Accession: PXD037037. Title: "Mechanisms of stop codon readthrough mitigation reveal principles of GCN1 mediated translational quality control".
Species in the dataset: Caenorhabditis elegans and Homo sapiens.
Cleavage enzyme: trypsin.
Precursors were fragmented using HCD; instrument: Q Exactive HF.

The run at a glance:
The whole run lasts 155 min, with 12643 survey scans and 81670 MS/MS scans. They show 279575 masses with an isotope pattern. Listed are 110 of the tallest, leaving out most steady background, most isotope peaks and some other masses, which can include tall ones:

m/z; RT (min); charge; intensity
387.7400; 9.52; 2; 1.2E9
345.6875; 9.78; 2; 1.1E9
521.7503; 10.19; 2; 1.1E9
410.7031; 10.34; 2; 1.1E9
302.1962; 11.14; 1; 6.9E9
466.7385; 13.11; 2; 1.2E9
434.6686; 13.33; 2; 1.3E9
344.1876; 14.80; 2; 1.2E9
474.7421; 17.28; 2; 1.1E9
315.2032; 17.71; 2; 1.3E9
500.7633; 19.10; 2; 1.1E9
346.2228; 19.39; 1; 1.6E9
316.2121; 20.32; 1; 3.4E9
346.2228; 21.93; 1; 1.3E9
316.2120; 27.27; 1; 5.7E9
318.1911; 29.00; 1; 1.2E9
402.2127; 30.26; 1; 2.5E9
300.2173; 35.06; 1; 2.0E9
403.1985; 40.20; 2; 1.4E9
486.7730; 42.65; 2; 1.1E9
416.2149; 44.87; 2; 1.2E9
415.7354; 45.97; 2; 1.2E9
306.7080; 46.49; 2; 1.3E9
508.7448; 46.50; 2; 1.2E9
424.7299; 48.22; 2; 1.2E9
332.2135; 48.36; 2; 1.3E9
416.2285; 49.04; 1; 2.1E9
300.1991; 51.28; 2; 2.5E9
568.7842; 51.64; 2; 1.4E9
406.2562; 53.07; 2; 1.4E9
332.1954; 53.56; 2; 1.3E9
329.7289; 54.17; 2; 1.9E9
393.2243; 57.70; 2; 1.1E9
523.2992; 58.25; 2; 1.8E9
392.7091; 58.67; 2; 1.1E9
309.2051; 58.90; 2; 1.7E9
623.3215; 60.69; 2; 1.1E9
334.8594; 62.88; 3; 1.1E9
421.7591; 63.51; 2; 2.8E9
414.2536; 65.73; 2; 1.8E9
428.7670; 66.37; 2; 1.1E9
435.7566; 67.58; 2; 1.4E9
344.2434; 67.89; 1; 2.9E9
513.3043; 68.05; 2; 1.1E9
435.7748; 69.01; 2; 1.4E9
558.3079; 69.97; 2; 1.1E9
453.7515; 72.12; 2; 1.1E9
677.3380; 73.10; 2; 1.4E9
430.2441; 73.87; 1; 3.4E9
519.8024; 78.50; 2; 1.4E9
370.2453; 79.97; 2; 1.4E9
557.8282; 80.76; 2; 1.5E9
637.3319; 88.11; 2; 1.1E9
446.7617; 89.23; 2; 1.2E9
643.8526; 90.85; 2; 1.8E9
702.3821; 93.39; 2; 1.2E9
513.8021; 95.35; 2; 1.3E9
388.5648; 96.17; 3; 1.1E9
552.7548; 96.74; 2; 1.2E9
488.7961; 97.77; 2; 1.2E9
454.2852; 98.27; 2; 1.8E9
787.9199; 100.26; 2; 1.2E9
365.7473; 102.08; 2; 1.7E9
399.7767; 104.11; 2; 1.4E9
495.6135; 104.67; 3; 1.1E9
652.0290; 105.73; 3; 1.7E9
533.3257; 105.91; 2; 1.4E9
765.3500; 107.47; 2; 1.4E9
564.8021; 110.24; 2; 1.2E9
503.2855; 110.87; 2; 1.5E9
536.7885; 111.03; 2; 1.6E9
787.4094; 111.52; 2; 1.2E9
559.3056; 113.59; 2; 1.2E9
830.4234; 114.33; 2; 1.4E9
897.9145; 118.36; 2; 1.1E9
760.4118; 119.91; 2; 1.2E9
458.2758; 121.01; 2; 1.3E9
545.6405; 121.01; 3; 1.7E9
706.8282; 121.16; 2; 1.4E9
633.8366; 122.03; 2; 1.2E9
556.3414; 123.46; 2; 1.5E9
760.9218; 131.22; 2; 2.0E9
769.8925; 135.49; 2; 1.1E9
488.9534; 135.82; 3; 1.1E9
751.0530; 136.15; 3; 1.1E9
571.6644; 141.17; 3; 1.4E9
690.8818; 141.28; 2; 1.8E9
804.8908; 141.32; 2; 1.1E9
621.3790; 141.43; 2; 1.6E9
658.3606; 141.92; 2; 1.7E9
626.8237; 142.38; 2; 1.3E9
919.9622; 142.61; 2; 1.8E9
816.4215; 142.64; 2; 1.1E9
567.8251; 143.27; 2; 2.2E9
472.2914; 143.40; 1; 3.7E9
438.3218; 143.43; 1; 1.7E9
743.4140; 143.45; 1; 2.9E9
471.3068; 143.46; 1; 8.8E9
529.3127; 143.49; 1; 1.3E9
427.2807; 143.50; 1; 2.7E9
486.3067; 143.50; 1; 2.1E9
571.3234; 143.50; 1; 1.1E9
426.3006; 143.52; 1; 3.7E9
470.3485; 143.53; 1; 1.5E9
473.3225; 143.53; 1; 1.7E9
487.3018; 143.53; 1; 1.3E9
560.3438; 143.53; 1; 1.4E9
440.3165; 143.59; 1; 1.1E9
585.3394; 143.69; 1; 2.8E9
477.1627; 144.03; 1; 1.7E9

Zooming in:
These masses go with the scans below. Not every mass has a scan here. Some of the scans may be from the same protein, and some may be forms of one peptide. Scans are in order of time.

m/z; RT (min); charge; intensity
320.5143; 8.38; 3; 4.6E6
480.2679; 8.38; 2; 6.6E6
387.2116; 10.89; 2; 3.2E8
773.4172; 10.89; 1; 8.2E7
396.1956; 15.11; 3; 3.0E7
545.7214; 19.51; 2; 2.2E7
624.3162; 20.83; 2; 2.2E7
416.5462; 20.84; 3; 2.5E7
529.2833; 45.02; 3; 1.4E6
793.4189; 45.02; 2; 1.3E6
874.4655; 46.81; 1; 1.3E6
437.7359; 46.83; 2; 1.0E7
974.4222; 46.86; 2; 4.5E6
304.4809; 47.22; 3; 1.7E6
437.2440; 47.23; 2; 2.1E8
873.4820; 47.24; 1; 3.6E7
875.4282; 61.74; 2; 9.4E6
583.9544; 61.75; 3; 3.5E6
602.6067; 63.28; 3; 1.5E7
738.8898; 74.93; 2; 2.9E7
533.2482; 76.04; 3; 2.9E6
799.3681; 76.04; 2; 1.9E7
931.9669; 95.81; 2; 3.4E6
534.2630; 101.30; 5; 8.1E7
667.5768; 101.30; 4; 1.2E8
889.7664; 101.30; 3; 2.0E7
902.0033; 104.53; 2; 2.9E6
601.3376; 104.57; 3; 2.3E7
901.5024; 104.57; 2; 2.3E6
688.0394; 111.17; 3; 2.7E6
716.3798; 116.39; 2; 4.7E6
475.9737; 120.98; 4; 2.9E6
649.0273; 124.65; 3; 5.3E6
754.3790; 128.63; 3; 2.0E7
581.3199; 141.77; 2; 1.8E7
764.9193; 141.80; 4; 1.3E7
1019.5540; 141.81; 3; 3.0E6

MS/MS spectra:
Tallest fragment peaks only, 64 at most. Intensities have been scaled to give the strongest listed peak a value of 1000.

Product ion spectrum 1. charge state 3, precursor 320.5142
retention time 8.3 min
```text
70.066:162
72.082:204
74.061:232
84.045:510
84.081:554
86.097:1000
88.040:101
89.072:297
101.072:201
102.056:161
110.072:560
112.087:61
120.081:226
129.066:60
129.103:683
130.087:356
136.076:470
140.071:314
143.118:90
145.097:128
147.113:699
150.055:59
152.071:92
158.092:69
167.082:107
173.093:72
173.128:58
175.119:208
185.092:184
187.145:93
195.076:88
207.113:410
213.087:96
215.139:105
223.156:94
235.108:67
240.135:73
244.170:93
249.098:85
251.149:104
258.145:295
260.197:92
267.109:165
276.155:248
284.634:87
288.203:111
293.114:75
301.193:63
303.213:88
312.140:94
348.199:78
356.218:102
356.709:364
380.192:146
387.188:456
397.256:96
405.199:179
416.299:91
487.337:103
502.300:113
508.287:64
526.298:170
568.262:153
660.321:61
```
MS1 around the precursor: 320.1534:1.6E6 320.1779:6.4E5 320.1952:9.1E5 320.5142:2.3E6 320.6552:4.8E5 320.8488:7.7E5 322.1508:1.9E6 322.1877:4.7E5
Ranking:
#1 ETQNALRK | 99%
Annotated peaks: 74.06 -> y1++, 84.05 -> imm. E-H2O, 84.08 -> imm. K-NH3, 86.10 -> imm. L/I, 101.07 -> imm. Q, 102.06 -> a1, 112.09 -> imm. R-NH3, 129.10 -> y1-H2O, 130.09 -> y1-NH3, 147.11 -> y1, 213.09 -> b2-H2O, 244.17 -> y4++, 301.19 -> y5++, 303.21 -> y2, 356.71 -> y6-NH3++, 416.30 -> y3, 487.34 -> y4

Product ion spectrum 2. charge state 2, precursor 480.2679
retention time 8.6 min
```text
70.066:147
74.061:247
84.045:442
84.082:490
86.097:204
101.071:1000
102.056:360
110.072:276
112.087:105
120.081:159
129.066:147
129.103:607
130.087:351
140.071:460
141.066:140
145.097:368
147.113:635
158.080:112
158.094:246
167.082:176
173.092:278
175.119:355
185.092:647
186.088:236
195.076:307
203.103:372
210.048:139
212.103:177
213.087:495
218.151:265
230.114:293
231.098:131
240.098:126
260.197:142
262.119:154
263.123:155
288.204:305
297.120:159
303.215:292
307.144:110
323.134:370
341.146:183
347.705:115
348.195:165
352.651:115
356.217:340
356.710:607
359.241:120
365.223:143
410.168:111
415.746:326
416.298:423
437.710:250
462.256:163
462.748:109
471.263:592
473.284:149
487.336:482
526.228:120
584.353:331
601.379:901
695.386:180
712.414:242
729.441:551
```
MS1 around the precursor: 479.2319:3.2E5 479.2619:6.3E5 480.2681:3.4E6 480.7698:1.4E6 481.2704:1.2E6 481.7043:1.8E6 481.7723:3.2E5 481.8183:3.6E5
Same neutral mass as scan 1, at another charge and at about the same time. Recurring here: that scan's y1, y2, y3 and y4.
Ranking:
#1 ETQNALRK | 99%
Annotated peaks: 74.06 -> imm. T, 84.05 -> imm. E-H2O, 84.08 -> imm. K-NH3, 86.10 -> imm. L/I, 101.07 -> imm. Q, 102.06 -> a1, 112.09 -> imm. R-NH3, 129.10 -> y1-H2O, 130.09 -> y1-NH3, 147.11 -> y1, 158.09 -> NA-CO internal, 186.09 -> NA internal, 203.10 -> a2, 212.10 -> TQ-H2O internal, 213.09 -> b2-H2O, 230.11 -> TQ internal, 231.10 -> b2, 303.22 -> y2, 341.15 -> b3-H2O, 356.71 -> y6-NH3++, 365.22 -> y6++, 415.75 -> y7++, 416.30 -> y3, 471.26 -> precursor-H2O++, 487.34 -> y4, 526.23 -> b5-H2O, 584.35 -> y5-NH3, 601.38 -> y5, 712.41 -> y6-NH3, 729.44 -> y6

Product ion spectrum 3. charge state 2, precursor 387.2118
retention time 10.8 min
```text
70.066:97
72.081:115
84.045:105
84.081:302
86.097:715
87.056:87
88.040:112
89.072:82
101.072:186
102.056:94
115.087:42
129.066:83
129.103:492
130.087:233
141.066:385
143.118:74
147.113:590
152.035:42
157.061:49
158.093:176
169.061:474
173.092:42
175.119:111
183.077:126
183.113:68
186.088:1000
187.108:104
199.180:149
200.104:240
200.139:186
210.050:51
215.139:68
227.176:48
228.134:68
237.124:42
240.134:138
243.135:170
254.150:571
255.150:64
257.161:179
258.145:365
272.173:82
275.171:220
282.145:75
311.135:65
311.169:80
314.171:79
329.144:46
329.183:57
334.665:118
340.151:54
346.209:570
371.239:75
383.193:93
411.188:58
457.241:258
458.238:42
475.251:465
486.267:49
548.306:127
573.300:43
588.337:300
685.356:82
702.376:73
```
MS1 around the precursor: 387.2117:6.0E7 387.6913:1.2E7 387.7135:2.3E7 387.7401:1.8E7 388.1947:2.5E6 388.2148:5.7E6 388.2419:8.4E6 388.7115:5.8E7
Ranking:
#1 ANIEAQK | 99%
Annotated peaks: 84.05 -> imm. E-H2O, 84.08 -> imm. K-NH3, 86.10 -> imm. L/I, 87.06 -> imm. N, 101.07 -> imm. Q, 102.06 -> imm. E, 129.10 -> y1-H2O, 130.09 -> y1-NH3, 147.11 -> y1, 158.09 -> a2, 169.06 -> b2-NH3, 186.09 -> b2, 200.10 -> AQ internal, 200.14 -> NI-CO internal, 215.14 -> IE-CO internal, 228.13 -> NI internal, 243.14 -> IE internal, 257.16 -> y2-H2O, 258.15 -> y2-NH3, 275.17 -> y2, 282.15 -> b3-NH3, 311.14 -> EAQ-H2O internal, 314.17 -> IEA internal, 329.14 -> EAQ internal, 329.18 -> y3-NH3, 346.21 -> y3, 411.19 -> b4-NH3, 457.24 -> y4-H2O, 475.25 -> y4, 588.34 -> y5, 685.36 -> y6-NH3, 702.38 -> y6

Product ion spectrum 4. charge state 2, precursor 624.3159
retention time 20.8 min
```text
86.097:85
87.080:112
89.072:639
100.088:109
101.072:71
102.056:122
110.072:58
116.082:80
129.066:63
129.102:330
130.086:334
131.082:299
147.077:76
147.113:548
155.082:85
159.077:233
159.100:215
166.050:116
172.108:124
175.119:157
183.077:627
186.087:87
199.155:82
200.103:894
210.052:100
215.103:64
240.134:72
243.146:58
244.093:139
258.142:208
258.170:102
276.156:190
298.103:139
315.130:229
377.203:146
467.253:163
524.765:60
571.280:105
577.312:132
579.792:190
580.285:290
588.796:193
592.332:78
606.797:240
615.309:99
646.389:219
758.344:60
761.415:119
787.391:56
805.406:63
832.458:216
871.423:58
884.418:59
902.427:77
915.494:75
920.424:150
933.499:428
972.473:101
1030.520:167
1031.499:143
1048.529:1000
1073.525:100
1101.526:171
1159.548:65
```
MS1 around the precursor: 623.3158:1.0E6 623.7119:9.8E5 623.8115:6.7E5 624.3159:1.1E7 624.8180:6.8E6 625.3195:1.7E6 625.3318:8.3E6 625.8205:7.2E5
Ranking:
#1 AQDTADRLTEK | 99%
Annotated peaks: 86.10 -> imm. L/I, 101.07 -> imm. Q, 102.06 -> imm. E, 129.10 -> y1-H2O, 130.09 -> y1-NH3, 147.11 -> y1, 172.11 -> a2, 183.08 -> b2-NH3, 200.10 -> b2, 244.09 -> QD internal, 258.14 -> y2-H2O, 276.16 -> y2, 298.10 -> b3-NH3, 315.13 -> b3, 377.20 -> y3, 467.25 -> y8++, 524.77 -> y9++, 579.79 -> y10-H2O++, 580.29 -> y10-NH3++, 588.80 -> y10++, 615.31 -> precursor-H2O++, 646.39 -> y5, 758.34 -> b7, 761.42 -> y6, 832.46 -> y7, 871.42 -> b8, 915.49 -> y8-H2O, 933.50 -> y8, 972.47 -> b9, 1030.52 -> y9-H2O, 1031.50 -> y9-NH3, 1048.53 -> y9, 1073.53 -> a10, 1101.53 -> b10

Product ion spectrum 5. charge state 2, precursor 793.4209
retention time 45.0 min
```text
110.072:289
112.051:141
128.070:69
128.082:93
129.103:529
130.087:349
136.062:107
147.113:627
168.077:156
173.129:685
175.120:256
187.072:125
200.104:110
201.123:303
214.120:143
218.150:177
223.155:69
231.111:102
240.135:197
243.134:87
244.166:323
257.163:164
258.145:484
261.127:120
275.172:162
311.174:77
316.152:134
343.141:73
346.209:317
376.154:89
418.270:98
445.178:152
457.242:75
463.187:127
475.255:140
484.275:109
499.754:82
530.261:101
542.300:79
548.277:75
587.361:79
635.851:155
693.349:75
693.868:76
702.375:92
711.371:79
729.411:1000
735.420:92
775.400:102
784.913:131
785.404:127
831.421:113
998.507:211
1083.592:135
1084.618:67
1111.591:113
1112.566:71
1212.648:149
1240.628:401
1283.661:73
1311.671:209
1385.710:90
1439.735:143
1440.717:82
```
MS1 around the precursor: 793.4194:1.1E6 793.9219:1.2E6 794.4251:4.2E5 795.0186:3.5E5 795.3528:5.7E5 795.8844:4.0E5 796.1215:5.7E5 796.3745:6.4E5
Relative to scan 3, the neutral mass is about 812.42 Da heavier. Recurring here: that scan's y1, y2, y3, y4 and y6. Moved by the same mass: that scan's b2 to 998.51 (b9 here).
Ranking:
#1 TVDNLNRANIEAQK | 98%
Annotated peaks: 129.10 -> y1-H2O, 130.09 -> y1-NH3, 147.11 -> y1, 173.13 -> a2, 200.10 -> AQ internal, 201.12 -> b2, 243.13 -> IE internal, 257.16 -> y2-H2O, 258.15 -> y2-NH3, 275.17 -> y2, 316.15 -> b3, 346.21 -> y3, 457.24 -> y4-H2O, 475.26 -> y4, 499.75 -> b9++, 635.85 -> y11++, 693.35 -> y12++, 702.38 -> y6, 711.37 -> b13-H2O++, 784.91 -> precursor-NH3++, 998.51 -> b9, 1083.59 -> a10, 1111.59 -> b10, 1240.63 -> b11, 1311.67 -> b12, 1385.71 -> y12, 1439.74 -> b13

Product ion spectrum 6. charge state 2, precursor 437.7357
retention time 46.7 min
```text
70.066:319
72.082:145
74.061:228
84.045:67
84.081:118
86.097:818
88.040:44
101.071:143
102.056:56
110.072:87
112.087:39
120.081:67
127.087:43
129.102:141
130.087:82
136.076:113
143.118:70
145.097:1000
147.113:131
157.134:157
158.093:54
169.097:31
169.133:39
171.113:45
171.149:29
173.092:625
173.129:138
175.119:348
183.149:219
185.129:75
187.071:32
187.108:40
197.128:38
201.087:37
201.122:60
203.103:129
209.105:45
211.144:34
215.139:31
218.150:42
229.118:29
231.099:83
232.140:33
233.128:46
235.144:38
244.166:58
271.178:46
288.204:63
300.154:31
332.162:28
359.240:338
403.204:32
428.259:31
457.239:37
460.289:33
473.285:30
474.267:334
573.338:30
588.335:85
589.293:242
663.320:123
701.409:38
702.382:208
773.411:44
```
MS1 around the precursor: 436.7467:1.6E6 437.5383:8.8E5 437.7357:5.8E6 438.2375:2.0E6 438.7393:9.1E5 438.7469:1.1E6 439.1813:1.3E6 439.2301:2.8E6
Ranking:
#1 TALDN[+0.9840]AIR | 98%
Annotated peaks: 74.06 -> a1, 86.10 -> imm. L/I, 88.04 -> imm. D, 112.09 -> imm. R-NH3, 145.10 -> a2, 157.13 -> AL-CO internal, 158.09 -> y1-NH3, 173.09 -> b2, 175.12 -> y1, 185.13 -> AL internal, 187.07 -> N[+0.9840]A internal, 201.12 -> LD-CO internal, 229.12 -> LD internal, 271.18 -> y2-NH3, 288.20 -> y2, 300.15 -> ALD internal, 359.24 -> y3, 457.24 -> y4-NH3, 474.27 -> y4, 589.29 -> y5, 702.38 -> y6, 773.41 -> y7

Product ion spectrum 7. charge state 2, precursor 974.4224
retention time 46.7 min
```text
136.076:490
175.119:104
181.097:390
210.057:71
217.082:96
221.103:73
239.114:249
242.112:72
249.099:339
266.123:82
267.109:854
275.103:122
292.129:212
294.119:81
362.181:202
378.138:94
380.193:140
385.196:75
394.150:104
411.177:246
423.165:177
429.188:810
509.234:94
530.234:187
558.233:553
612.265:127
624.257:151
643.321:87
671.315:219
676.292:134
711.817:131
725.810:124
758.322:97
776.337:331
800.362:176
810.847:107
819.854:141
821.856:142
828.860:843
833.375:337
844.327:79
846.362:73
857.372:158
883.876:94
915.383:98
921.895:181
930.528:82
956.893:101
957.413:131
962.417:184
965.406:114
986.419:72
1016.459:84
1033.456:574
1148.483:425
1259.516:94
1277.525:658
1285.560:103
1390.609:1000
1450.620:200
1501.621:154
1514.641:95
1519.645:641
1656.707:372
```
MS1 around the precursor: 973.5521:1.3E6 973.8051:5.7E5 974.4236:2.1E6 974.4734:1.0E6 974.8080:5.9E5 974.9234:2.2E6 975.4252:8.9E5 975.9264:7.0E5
Ranking:
#1 YQHELEDAEGRADQAES | 99%
Annotated peaks: 136.08 -> imm. Y, 217.08 -> y2-H2O, 239.11 -> HE-CO internal, 249.10 -> HE-H2O internal, 266.12 -> QH internal, 267.11 -> HE internal, 275.10 -> b2-NH3, 292.13 -> b2, 362.18 -> HEL-H2O internal, 380.19 -> HEL internal, 411.18 -> b3-H2O, 429.19 -> b3, 509.23 -> HELE internal, 530.23 -> a4, 558.23 -> b4, 643.32 -> a5, 671.32 -> b5, 800.36 -> b6, 819.85 -> y15-H2O++, 821.86 -> b14++, 828.86 -> y15++, 833.38 -> y8, 857.37 -> b15++, 883.88 -> y16-H2O++, 915.38 -> b7, 921.90 -> b16++, 962.42 -> y9, 965.41 -> precursor-H2O++, 986.42 -> b8, 1033.46 -> y10, 1148.48 -> y11, 1259.52 -> y12-H2O, 1277.53 -> y12, 1390.61 -> y13, 1514.64 -> b13, 1519.65 -> y14, 1656.71 -> y15

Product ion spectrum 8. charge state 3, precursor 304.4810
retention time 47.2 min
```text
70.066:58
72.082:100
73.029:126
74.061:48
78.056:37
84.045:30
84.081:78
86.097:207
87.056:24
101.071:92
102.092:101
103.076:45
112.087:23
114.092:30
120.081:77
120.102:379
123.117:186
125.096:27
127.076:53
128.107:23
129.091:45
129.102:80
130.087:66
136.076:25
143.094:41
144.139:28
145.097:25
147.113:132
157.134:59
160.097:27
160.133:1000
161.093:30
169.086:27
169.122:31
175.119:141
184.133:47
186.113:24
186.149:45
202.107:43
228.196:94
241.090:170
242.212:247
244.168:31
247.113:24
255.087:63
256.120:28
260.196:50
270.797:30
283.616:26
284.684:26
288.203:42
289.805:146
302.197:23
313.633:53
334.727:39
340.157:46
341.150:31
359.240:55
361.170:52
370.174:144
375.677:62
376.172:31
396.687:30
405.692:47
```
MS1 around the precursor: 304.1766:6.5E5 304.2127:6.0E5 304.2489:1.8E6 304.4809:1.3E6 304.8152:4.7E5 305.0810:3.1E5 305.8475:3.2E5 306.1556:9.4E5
Compared with scan 6, the neutral mass is about 36.96 Da heavier. Recurring here: scan 6's y1, y2 and y3.
Ranking:
#1 TALDNAIR plus a calcium ion in place of two protons (+37.947 Da), site not determined | 75%
Annotated peaks: 74.06 -> a1, 86.10 -> imm. L/I, 87.06 -> imm. N, 112.09 -> imm. R-NH3, 145.10 -> a2, 175.12 -> y1, 270.80 -> y7+++, 288.20 -> y2, 313.63 -> y5++, 359.24 -> y3, 361.17 -> y6-H2O++, 370.17 -> y6++, 396.69 -> y7-H2O++, 405.69 -> y7++

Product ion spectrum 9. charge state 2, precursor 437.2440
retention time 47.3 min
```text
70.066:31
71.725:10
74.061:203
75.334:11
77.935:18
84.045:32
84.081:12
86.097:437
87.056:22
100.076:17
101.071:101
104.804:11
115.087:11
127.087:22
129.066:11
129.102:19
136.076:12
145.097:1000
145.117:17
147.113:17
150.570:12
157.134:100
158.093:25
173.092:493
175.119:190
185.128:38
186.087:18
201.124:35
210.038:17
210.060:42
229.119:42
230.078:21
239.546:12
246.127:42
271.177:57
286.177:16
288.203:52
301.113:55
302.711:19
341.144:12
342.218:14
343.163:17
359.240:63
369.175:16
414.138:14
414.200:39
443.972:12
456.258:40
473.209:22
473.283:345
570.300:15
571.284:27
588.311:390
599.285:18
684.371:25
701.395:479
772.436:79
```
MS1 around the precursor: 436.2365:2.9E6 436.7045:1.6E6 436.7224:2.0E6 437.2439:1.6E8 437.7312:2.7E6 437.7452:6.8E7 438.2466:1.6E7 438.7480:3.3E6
Against scan 6, the neutral mass is about 0.98 Da lighter. The peaks in common include scan 6's b2, y1, y2 and y3. Moved by the same mass: scan 6's y4 to 473.28, y5 to 588.31, y6 to 701.40, y7 to 772.44.
Ranking:
#1 TALDNAIR | 99%
Annotated peaks: 74.06 -> a1, 86.10 -> imm. L/I, 87.06 -> imm. N, 145.10 -> a2, 157.13 -> AL-CO internal, 158.09 -> y1-NH3, 173.09 -> b2, 175.12 -> y1, 185.13 -> AL internal, 186.09 -> NA internal, 201.12 -> LD-CO internal, 229.12 -> LD internal, 230.08 -> DN internal, 271.18 -> y2-NH3, 286.18 -> b3, 288.20 -> y2, 301.11 -> DNA internal, 342.22 -> y3-NH3, 343.16 -> LDN internal, 359.24 -> y3, 414.20 -> ALDN internal, 456.26 -> y4-NH3, 473.28 -> y4, 570.30 -> y5-H2O, 571.28 -> y5-NH3, 588.31 -> y5, 684.37 -> y6-NH3, 701.40 -> y6, 772.44 -> y7

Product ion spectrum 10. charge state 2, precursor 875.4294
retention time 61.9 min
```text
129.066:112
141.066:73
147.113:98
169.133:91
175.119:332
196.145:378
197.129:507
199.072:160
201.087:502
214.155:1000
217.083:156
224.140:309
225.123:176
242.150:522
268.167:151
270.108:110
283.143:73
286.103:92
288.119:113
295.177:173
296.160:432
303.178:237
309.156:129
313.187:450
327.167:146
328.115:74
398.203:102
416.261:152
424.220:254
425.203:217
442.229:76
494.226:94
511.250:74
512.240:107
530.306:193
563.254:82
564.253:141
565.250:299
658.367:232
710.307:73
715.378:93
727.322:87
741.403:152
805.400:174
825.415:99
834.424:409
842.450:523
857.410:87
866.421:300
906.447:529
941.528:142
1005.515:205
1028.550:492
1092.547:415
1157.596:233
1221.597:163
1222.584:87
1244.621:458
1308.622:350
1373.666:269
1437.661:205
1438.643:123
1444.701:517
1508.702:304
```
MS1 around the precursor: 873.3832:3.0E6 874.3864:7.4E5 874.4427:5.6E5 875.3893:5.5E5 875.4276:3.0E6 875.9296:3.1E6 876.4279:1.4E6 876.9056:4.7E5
Ranking:
#1 QLAESESVTM[+15.9949]QNLQR | 99%
Annotated peaks: 175.12 -> y1, 199.07 -> ES-H2O internal, 201.09 -> AE internal, 214.16 -> a2, 217.08 -> ES internal, 224.14 -> b2-H2O, 225.12 -> b2-NH3, 242.15 -> b2, 270.11 -> AES-H2O internal, 288.12 -> AES internal, 295.18 -> b3-H2O, 296.16 -> b3-NH3, 303.18 -> y2, 313.19 -> b3, 416.26 -> y3, 424.22 -> b4-H2O, 425.20 -> b4-NH3, 442.23 -> b4, 511.25 -> b5-H2O, 512.24 -> b5-NH3, 530.31 -> y4, 658.37 -> y5, 727.32 -> b7-H2O, 741.40 -> y6-CH4SO, 805.40 -> y6, 842.45 -> y7-CH4SO, 866.42 -> precursor-H2O++, 906.45 -> y7, 1005.52 -> y8, 1028.55 -> y9-CH4SO, 1092.55 -> y9, 1157.60 -> y10-CH4SO, 1221.60 -> y10, 1244.62 -> y11-CH4SO, 1308.62 -> y11, 1373.67 -> y12-CH4SO, 1437.66 -> y12, 1444.70 -> y13-CH4SO, 1508.70 -> y13

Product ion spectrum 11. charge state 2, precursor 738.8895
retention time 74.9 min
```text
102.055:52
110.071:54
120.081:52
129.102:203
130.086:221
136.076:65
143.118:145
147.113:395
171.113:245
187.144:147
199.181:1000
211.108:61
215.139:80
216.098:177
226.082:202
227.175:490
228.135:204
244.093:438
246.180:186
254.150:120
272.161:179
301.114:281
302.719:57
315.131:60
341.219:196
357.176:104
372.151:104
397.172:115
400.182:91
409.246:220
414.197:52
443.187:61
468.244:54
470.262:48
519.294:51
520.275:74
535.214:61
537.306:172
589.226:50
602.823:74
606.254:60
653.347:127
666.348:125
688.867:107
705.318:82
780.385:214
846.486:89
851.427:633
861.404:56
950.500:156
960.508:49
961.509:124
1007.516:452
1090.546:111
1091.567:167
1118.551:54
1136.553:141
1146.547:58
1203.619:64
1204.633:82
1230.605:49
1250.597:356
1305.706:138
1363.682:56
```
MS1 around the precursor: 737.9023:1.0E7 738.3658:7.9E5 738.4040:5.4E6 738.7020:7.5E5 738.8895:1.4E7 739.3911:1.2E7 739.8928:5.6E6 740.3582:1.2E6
Ranking:
#1 ILNEGVANEQYVK | 99%
Annotated peaks: 102.06 -> imm. E, 129.10 -> y1-H2O, 130.09 -> y1-NH3, 136.08 -> imm. Y, 143.12 -> VA-CO internal, 147.11 -> y1, 171.11 -> VA internal, 199.18 -> a2, 216.10 -> NE-CO internal, 226.08 -> NE-H2O internal, 227.18 -> b2, 228.14 -> LN internal, 244.09 -> NE internal, 246.18 -> y2, 301.11 -> NEG internal, 315.13 -> ANE internal, 341.22 -> b3, 357.18 -> LNE internal, 372.15 -> NEQ internal, 400.18 -> NEGV internal, 409.25 -> y3, 414.20 -> LNEG internal, 443.19 -> ANEQ internal, 470.26 -> b4, 519.29 -> y4-H2O, 520.28 -> y4-NH3, 535.21 -> NEQY internal, 537.31 -> y4, 666.35 -> y5, 780.39 -> y6, 851.43 -> y7, 950.50 -> y8, 1007.52 -> y9, 1118.55 -> y10-H2O, 1136.55 -> y10, 1250.60 -> y11, 1363.68 -> y12

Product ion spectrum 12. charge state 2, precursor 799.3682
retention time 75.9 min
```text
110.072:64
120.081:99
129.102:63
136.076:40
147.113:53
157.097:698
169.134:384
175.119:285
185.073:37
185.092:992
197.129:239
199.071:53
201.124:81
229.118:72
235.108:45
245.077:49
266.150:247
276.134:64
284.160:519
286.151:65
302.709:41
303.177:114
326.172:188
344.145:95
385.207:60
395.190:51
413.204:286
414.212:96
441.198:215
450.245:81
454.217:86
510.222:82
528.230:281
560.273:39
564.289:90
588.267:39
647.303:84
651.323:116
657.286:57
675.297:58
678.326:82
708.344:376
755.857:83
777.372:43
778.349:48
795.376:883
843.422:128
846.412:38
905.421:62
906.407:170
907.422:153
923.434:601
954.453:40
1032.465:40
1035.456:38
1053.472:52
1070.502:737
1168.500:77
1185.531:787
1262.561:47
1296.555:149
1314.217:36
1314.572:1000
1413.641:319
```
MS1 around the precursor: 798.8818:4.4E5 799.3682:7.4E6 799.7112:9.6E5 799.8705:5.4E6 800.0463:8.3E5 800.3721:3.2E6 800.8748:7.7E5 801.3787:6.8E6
Ranking:
#1 SPVEDFQSGSNFQR | 99%
Annotated peaks: 120.08 -> imm. F, 157.10 -> a2, 169.13 -> PV-CO internal, 175.12 -> y1, 185.09 -> b2, 197.13 -> PV internal, 201.12 -> VE-CO internal, 229.12 -> VE internal, 245.08 -> ED internal, 266.15 -> b3-H2O, 276.13 -> FQ internal, 284.16 -> b3, 286.15 -> y2-NH3, 303.18 -> y2, 326.17 -> PVE internal, 344.15 -> VED internal, 385.21 -> a4, 395.19 -> b4-H2O, 413.20 -> b4, 441.20 -> PVED internal, 450.25 -> y3, 510.22 -> b5-H2O, 528.23 -> b5, 564.29 -> y4, 588.27 -> PVEDF internal, 647.30 -> a6, 651.32 -> y5, 657.29 -> b6-H2O, 675.30 -> b6, 708.34 -> y6, 755.86 -> y13++, 777.37 -> y7-H2O, 778.35 -> y7-NH3, 795.38 -> y7, 905.42 -> y8-H2O, 906.41 -> y8-NH3, 923.43 -> y8, 1053.47 -> y9-NH3, 1070.50 -> y9, 1168.50 -> y10-NH3, 1185.53 -> y10, 1296.56 -> y11-H2O, 1314.57 -> y11, 1413.64 -> y12

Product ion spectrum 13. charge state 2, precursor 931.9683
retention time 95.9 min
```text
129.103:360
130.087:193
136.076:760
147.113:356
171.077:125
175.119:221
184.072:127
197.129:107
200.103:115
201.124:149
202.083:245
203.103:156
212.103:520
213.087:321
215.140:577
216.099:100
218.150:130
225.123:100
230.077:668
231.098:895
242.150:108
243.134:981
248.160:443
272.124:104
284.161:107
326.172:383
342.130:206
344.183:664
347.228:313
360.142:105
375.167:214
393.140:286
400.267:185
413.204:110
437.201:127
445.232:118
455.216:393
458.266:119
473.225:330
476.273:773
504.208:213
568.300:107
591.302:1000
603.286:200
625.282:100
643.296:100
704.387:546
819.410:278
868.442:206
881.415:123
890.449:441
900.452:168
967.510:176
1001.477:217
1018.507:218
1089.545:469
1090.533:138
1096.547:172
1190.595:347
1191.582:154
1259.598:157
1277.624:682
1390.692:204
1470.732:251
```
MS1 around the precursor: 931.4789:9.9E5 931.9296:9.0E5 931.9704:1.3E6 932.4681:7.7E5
Ranking:
#1 LETELSTAQADLDEVTK | 99%
Annotated peaks: 129.10 -> y1-H2O, 130.09 -> y1-NH3, 147.11 -> y1, 200.10 -> AQ internal, 201.12 -> LS internal, 203.10 -> ET-CO internal, 213.09 -> ET-H2O internal, 215.14 -> a2, 225.12 -> b2-H2O, 231.10 -> ET internal, 243.13 -> b2, 248.16 -> y2, 326.17 -> b3-H2O, 342.13 -> ETE-H2O internal, 344.18 -> b3, 347.23 -> y3, 360.14 -> ETE internal, 445.23 -> a4, 455.22 -> b4-H2O, 458.27 -> y4-H2O, 473.23 -> b4, 476.27 -> y4, 568.30 -> b5-H2O, 591.30 -> y5, 704.39 -> y6, 819.41 -> y7, 890.45 -> y8, 1001.48 -> y9-NH3, 1018.51 -> y9, 1089.55 -> y10, 1190.60 -> y11, 1277.62 -> y12

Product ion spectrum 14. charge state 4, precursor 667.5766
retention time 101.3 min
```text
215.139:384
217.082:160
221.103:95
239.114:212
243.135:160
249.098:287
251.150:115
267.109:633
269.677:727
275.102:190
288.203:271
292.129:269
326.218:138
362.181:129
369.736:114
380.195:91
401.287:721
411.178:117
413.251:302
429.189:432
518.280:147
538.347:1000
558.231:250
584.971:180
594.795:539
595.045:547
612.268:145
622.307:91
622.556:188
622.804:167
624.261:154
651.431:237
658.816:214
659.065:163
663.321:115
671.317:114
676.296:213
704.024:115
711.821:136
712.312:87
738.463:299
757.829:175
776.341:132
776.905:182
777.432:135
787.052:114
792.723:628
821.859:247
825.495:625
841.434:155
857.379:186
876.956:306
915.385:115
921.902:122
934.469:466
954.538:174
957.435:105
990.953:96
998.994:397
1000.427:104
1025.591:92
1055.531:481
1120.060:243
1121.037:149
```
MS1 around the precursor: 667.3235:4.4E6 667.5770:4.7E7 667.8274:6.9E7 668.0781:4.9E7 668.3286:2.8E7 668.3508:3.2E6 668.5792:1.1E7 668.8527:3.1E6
Against scan 7, the neutral mass is about 719.45 Da heavier. Shared peaks include that scan's b2, b3, b4, b5, b7, b14++, b15++ and b16++.
Ranking:
#1 YQHELEDAEGRADQAESSLHLIR | 99%
Annotated peaks: 215.14 -> EL-CO internal, 217.08 -> ES internal, 239.11 -> HE-CO internal, 243.14 -> EL internal, 249.10 -> HE-H2O internal, 251.15 -> LH internal, 267.11 -> HE internal, 269.68 -> y4++, 275.10 -> b2-NH3, 288.20 -> y2, 292.13 -> b2, 326.22 -> y5++, 362.18 -> HEL-H2O internal, 369.74 -> y6++, 380.20 -> HEL internal, 401.29 -> y3, 411.18 -> b3-H2O, 413.25 -> y7++, 429.19 -> b3, 518.28 -> y14+++, 538.35 -> y4, 558.23 -> b4, 584.97 -> y16+++, 594.80 -> y21++++, 595.05 -> y21++++ iso1, 651.43 -> y5, 663.32 -> precursor-NH3++++, 671.32 -> b5, 704.02 -> y19+++, 738.46 -> y6, 757.83 -> b13++, 792.72 -> y21+++, 821.86 -> b14++, 825.50 -> y7, 841.43 -> y15++, 857.38 -> b15++, 876.96 -> y16++, 915.39 -> b7, 921.90 -> b16++, 934.47 -> y17++, 954.54 -> y8, 998.99 -> y18++, 1000.43 -> b18-NH3++, 1055.53 -> y19++, 1120.06 -> y20++

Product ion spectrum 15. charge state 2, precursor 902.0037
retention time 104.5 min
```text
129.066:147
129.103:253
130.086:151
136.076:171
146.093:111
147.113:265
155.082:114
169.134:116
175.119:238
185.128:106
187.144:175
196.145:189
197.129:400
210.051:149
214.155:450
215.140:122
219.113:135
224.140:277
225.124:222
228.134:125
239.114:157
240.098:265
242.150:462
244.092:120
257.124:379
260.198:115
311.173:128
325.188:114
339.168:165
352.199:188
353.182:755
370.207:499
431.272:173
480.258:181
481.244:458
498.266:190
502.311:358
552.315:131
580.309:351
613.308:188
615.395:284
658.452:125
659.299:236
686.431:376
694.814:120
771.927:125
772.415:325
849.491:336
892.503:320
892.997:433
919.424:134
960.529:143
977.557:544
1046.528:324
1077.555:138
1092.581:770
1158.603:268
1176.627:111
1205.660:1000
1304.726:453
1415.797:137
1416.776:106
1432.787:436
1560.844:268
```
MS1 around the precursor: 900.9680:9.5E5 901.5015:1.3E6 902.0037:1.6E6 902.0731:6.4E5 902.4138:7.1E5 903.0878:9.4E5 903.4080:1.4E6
Ranking:
#1 QLQQVLDQYALAQRK as its M+1 isotope | 99%
Annotated peaks: 129.10 -> y1-H2O, 130.09 -> y1-NH3, 136.08 -> imm. Y, 147.11 -> y1, 185.13 -> AL internal, 214.16 -> a2, 224.14 -> b2-H2O, 225.12 -> b2-NH3, 228.13 -> QV internal, 242.15 -> b2, 244.09 -> DQ internal, 257.12 -> QQ internal, 352.20 -> b3-H2O, 353.18 -> b3-NH3, 370.21 -> b3, 431.27 -> y3, 480.26 -> b4-H2O, 481.24 -> b4-NH3, 498.27 -> b4, 502.31 -> y4, 580.31 -> b5-NH3, 615.40 -> y5, 686.43 -> y6, 771.93 -> y13-H2O++, 772.42 -> y13-NH3++, 849.49 -> y7, 892.50 -> precursor-H2O++, 893.00 -> precursor-NH3++, 960.53 -> y8-NH3, 977.56 -> y8, 1092.58 -> y9, 1205.66 -> y10, 1304.73 -> y11, 1432.79 -> y12, 1560.84 -> y13

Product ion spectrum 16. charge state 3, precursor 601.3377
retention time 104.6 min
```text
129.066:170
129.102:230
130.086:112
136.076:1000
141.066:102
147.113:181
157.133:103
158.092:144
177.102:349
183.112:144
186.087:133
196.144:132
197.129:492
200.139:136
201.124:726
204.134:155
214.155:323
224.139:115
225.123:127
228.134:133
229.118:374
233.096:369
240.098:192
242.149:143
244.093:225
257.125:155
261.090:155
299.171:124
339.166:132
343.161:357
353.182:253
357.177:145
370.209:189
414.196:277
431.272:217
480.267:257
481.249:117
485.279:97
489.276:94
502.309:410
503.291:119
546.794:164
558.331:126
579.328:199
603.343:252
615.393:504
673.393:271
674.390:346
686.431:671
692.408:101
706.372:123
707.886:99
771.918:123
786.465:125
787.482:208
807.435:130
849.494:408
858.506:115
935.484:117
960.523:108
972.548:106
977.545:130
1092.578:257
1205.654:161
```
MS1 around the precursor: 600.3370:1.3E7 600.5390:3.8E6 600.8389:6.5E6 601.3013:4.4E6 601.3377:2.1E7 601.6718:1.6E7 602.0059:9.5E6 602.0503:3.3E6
Ranking:
#1 QLQQVLDQYALAQRK | 99%
Annotated peaks: 129.10 -> y1-H2O, 130.09 -> y1-NH3, 136.08 -> imm. Y, 147.11 -> y1, 200.14 -> QV-CO internal, 201.12 -> LD-CO internal, 214.16 -> a2, 224.14 -> b2-H2O, 225.12 -> b2-NH3, 228.13 -> QV internal, 229.12 -> LD internal, 242.15 -> b2, 244.09 -> DQ internal, 257.13 -> QQ internal, 353.18 -> b3-NH3, 357.18 -> LDQ internal, 370.21 -> b3, 431.27 -> y3, 485.28 -> y4-NH3, 489.28 -> y8++, 502.31 -> y4, 546.79 -> y9++, 579.33 -> b5-H2O, 615.39 -> y5, 686.43 -> y6, 692.41 -> b6-H2O, 707.89 -> y12-H2O++, 771.92 -> y13-H2O++, 807.44 -> b7-H2O, 849.49 -> y7, 935.48 -> b8-H2O, 960.52 -> y8-NH3, 977.55 -> y8, 1092.58 -> y9, 1205.65 -> y10

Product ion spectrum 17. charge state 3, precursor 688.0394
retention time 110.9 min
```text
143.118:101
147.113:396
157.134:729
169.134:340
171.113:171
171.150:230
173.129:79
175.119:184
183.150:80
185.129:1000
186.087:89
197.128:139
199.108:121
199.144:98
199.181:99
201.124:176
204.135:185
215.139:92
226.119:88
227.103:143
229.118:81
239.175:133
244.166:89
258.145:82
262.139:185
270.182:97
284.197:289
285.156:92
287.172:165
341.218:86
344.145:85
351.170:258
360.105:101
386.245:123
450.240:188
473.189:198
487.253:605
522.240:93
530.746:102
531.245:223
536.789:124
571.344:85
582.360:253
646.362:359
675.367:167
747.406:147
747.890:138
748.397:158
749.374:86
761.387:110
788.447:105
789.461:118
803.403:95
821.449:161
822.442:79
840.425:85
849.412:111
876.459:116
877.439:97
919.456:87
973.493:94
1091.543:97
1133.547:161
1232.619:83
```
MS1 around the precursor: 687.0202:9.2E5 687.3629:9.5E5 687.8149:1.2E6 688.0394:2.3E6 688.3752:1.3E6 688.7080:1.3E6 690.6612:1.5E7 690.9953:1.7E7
Ranking:
#1 IAVVANPSHLEAVDPVVM[+15.9949]GK | 99%
Annotated peaks: 147.11 -> y1, 157.13 -> a2, 185.13 -> b2, 204.14 -> y2, 270.18 -> AVV internal, 284.20 -> b3, 285.16 -> VAN internal, 287.17 -> y3-CH4SO, 341.22 -> AVVA internal, 351.17 -> y3, 450.24 -> y4, 582.36 -> y6-CH4SO, 646.36 -> y6, 747.89 -> y14++, 748.40 -> b15-H2O++, 761.39 -> y7, 840.43 -> y16++

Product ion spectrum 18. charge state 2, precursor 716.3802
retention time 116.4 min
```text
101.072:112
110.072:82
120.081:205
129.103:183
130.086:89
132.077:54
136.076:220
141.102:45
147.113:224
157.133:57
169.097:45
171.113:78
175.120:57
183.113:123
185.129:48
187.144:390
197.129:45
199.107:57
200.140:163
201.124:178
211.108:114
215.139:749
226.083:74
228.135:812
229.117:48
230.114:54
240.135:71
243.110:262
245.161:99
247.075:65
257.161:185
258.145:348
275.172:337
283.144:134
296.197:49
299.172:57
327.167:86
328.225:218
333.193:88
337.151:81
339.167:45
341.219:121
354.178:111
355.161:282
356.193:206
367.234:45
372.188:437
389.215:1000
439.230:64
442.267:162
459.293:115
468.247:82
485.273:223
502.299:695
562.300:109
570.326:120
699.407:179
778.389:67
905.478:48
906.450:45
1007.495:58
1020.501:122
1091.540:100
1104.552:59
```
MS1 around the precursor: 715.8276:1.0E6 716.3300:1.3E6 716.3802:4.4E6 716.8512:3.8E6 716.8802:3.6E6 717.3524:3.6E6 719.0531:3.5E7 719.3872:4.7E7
Ranking:
#1 LNLAN[+0.9840]TEITQWK | 95%
Annotated peaks: 101.07 -> imm. Q, 129.10 -> y1-H2O, 130.09 -> y1-NH3, 147.11 -> y1, 200.14 -> a2, 211.11 -> b2-NH3, 228.14 -> b2, 333.19 -> y2, 341.22 -> b3, 562.30 -> y4, 905.48 -> y7, 1020.50 -> y8, 1091.54 -> y9

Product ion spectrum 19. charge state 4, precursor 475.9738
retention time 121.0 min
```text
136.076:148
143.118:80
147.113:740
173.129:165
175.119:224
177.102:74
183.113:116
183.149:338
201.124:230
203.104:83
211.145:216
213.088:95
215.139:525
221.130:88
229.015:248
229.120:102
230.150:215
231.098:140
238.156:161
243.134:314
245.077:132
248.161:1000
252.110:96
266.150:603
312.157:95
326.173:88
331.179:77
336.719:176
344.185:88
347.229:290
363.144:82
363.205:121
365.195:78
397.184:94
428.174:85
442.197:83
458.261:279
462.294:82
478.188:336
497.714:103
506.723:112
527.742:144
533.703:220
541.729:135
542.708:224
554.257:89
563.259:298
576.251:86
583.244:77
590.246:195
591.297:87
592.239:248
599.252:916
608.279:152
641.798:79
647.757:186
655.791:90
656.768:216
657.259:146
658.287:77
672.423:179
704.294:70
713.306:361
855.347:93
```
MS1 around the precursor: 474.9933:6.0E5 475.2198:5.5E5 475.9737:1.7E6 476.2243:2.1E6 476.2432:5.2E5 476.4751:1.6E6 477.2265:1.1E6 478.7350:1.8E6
Ranking:
#1 LETELSTAQADLDEVTK + a calcium ion in place of two protons (+37.947 Da) (site open) | 40%
Annotated peaks: 147.11 -> y1, 215.14 -> a2, 230.15 -> y2-H2O, 243.13 -> b2, 248.16 -> y2, 326.17 -> b3-H2O, 344.19 -> b3, 347.23 -> y3, 458.26 -> y4-H2O, 591.30 -> y5, 658.29 -> y12++

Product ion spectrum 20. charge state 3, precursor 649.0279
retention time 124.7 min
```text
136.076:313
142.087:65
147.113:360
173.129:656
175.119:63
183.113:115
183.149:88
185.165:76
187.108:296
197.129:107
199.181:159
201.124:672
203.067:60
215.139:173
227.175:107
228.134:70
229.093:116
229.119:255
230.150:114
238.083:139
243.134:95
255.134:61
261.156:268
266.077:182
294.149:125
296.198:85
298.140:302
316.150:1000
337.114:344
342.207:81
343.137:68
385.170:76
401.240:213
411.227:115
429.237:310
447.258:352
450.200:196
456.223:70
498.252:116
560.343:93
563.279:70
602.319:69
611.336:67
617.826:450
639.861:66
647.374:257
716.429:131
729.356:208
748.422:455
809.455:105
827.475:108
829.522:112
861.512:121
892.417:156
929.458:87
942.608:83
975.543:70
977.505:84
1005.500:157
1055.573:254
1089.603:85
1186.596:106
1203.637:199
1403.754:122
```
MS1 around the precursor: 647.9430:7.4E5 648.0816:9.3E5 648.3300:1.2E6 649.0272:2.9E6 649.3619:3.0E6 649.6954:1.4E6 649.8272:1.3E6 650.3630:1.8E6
Ranking:
#1 ISDLISINNNLTSIK[+58.0055]NK | 75%
Annotated peaks: 147.11 -> y1, 173.13 -> a2, 183.11 -> b2-H2O, 197.13 -> LT-H2O internal, 199.18 -> LI-CO internal, 201.12 -> b2, 203.07 -> SD internal, 215.14 -> LT internal, 227.18 -> LI internal, 228.13 -> IN internal, 229.09 -> NN internal, 229.12 -> DL internal, 261.16 -> y2, 298.14 -> b3-H2O, 316.15 -> b3, 343.14 -> NNN internal, 401.24 -> a4, 411.23 -> b4-H2O, 429.24 -> b4, 447.26 -> y3, 456.22 -> INNN internal, 560.34 -> y4, 602.32 -> y10++, 611.34 -> b6-H2O, 647.37 -> y5, 748.42 -> y6, 861.51 -> y7, 975.54 -> y8, 1089.60 -> y9, 1186.60 -> y10-NH3, 1203.64 -> y10, 1403.75 -> y12

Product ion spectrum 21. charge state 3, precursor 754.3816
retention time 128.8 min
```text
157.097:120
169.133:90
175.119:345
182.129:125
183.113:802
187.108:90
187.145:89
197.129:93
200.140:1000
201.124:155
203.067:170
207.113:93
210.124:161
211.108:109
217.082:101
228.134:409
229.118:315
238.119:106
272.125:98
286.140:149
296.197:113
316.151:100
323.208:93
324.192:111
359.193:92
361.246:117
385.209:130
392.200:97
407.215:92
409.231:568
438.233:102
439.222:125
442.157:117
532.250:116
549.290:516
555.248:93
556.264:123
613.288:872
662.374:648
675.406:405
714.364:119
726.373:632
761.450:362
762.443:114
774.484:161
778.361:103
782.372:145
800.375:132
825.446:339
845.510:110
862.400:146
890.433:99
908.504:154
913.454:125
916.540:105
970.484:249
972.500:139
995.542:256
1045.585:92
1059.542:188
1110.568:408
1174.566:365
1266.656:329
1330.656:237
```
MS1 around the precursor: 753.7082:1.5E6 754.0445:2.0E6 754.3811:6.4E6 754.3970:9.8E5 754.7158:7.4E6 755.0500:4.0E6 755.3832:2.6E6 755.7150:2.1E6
Ranking:
#1 QVIDSSSTLGVDSFVIGM[+15.9949]PHR | 99%
Annotated peaks: 157.10 -> GV internal, 175.12 -> y1, 200.14 -> a2, 201.12 -> ID-CO internal, 203.07 -> DS internal, 210.12 -> b2-H2O, 211.11 -> b2-NH3, 228.13 -> b2, 229.12 -> ID internal, 272.13 -> GVD internal, 316.15 -> IDS internal, 323.21 -> b3-H2O, 324.19 -> b3-NH3, 359.19 -> STLG internal, 385.21 -> LGVD internal, 392.20 -> y3-NH3, 409.23 -> y3, 438.23 -> b4-H2O, 439.22 -> b4-NH3, 549.29 -> y5-CH4SO, 556.26 -> y4, 613.29 -> y5, 662.37 -> y6-CH4SO, 726.37 -> y6, 800.38 -> b8-H2O, 825.45 -> y7, 913.45 -> b9-H2O, 970.48 -> b10-H2O, 972.50 -> y8, 995.54 -> y9-CH4SO, 1059.54 -> y9, 1110.57 -> y10-CH4SO, 1174.57 -> y10, 1266.66 -> y12-CH4SO, 1330.66 -> y12

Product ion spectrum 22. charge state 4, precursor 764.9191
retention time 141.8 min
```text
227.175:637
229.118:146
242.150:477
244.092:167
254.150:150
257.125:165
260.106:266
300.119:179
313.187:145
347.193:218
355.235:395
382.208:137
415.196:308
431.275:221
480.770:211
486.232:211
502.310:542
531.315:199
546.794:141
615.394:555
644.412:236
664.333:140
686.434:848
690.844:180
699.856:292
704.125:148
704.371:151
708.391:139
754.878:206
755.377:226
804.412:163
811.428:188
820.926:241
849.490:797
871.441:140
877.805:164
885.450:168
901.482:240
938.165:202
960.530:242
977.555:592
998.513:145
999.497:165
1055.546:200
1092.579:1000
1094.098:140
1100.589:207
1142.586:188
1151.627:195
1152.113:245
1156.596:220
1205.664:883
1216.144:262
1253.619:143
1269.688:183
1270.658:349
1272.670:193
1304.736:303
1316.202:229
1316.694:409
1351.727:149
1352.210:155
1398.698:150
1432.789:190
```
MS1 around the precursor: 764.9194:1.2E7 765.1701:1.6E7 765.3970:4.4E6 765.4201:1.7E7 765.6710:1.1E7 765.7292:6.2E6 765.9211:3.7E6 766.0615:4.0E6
Against scan 16, the neutral mass is about 1254.66 Da heavier. The peaks in common include that scan's y4, y5, y6, y7, y8, y9, y9++ and y10.
Ranking:
#1 ILQASLEDTQRQLQQVLDQYALAQRK | 99%
Annotated peaks: 227.18 -> b2, 229.12 -> LD internal, 242.15 -> LQ internal, 244.09 -> DQ internal, 257.13 -> QQ internal, 313.19 -> LQA internal, 355.24 -> b3, 431.28 -> y3, 480.77 -> y8-NH3++, 502.31 -> y4, 546.79 -> y9++, 615.39 -> y5, 686.43 -> y6, 708.39 -> y12-NH3++, 804.41 -> b14-NH3++, 849.49 -> y7, 877.81 -> y22+++, 960.53 -> y8-NH3, 977.56 -> y8, 1092.58 -> y9, 1094.10 -> y18++, 1151.63 -> y19++, 1205.66 -> y10, 1216.14 -> y20++, 1272.67 -> y21++, 1304.74 -> y11, 1316.20 -> y22++, 1316.69 -> y22++ iso1, 1351.73 -> y23++, 1432.79 -> y12

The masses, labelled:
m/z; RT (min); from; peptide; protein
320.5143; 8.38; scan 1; ETQNALRK; unc-15
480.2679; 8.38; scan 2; ETQNALRK; unc-15
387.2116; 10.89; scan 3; ANIEAQK; unc-15
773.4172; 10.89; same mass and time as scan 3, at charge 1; ANIEAQK; unc-15
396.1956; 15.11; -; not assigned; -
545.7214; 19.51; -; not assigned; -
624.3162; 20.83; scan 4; AQDTADRLTEK; unc-15
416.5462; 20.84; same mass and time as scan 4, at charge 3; AQDTADRLTEK; unc-15
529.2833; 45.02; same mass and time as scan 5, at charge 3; TVDNLNRANIEAQK; unc-15
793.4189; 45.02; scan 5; TVDNLNRANIEAQK; unc-15
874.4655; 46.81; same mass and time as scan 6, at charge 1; TALDN[+0.9840]AIR; unc-15
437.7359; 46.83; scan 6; TALDN[+0.9840]AIR; unc-15
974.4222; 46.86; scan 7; YQHELEDAEGRADQAES; unc-15
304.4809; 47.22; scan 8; TALDNAIR with a calcium ion in place of two protons (+37.947 Da) (unlocalised) (uncertain); unc-15, if the peptide is right
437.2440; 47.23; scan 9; TALDNAIR; unc-15
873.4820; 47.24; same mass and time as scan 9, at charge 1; TALDNAIR; unc-15
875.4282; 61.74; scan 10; QLAESESVTM[+15.9949]QNLQR; unc-15
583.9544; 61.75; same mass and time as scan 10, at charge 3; QLAESESVTM[+15.9949]QNLQR; unc-15
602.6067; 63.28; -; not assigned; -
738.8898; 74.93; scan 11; ILNEGVANEQYVK; ogdh-1
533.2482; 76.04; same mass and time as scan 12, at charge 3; SPVEDFQSGSNFQR; ogdh-1
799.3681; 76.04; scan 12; SPVEDFQSGSNFQR; ogdh-1
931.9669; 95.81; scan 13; LETELSTAQADLDEVTK; unc-15
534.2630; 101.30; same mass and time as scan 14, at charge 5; YQHELEDAEGRADQAESSLHLIR; unc-15
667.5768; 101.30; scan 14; YQHELEDAEGRADQAESSLHLIR; unc-15
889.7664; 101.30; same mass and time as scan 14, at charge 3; YQHELEDAEGRADQAESSLHLIR; unc-15
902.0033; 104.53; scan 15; QLQQVLDQYALAQRK as its M+1 isotope; unc-15
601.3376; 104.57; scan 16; QLQQVLDQYALAQRK; unc-15
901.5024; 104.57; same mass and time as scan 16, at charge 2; QLQQVLDQYALAQRK; unc-15
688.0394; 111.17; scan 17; IAVVANPSHLEAVDPVVM[+15.9949]GK; ogdh-1
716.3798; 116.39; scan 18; LNLAN[+0.9840]TEITQWK; unc-15
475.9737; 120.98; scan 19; LETELSTAQADLDEVTK with a calcium ion in place of two protons (+37.947 Da) (unlocalised) (only a guess); unc-15, if the peptide is right
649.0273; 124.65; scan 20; ISDLISINNNLTSIK[+58.0055]NK (uncertain); unc-15, if the peptide is right
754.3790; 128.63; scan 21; QVIDSSSTLGVDSFVIGM[+15.9949]PHR; ogdh-1
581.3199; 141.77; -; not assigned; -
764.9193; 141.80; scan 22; ILQASLEDTQRQLQQVLDQYALAQRK; unc-15
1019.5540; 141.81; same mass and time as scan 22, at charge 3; ILQASLEDTQRQLQQVLDQYALAQRK; unc-15

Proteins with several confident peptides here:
- Scans 1, 2, 3, 4, 5, 6, 7, 9, 10, 13, 14, 15, 16, 18 and 22: 12 peptides of Paramyosin (unc-15, P10567). These scans cover residues 288-299, 556-569, 580-605, 618-625, 658-674, 763-770, 792-802, 809-823 and 827-849 of its 872 residues. Scans 8, 19 and 20 may belong here too.
- Scans 11, 12, 17 and 21: 4 peptides of 2-oxoglutarate dehydrogenase, mitochondrial (ogdh-1, O61199). These scans cover residues 297-317, 372-391, 548-560 and 872-885 of its 1029 residues.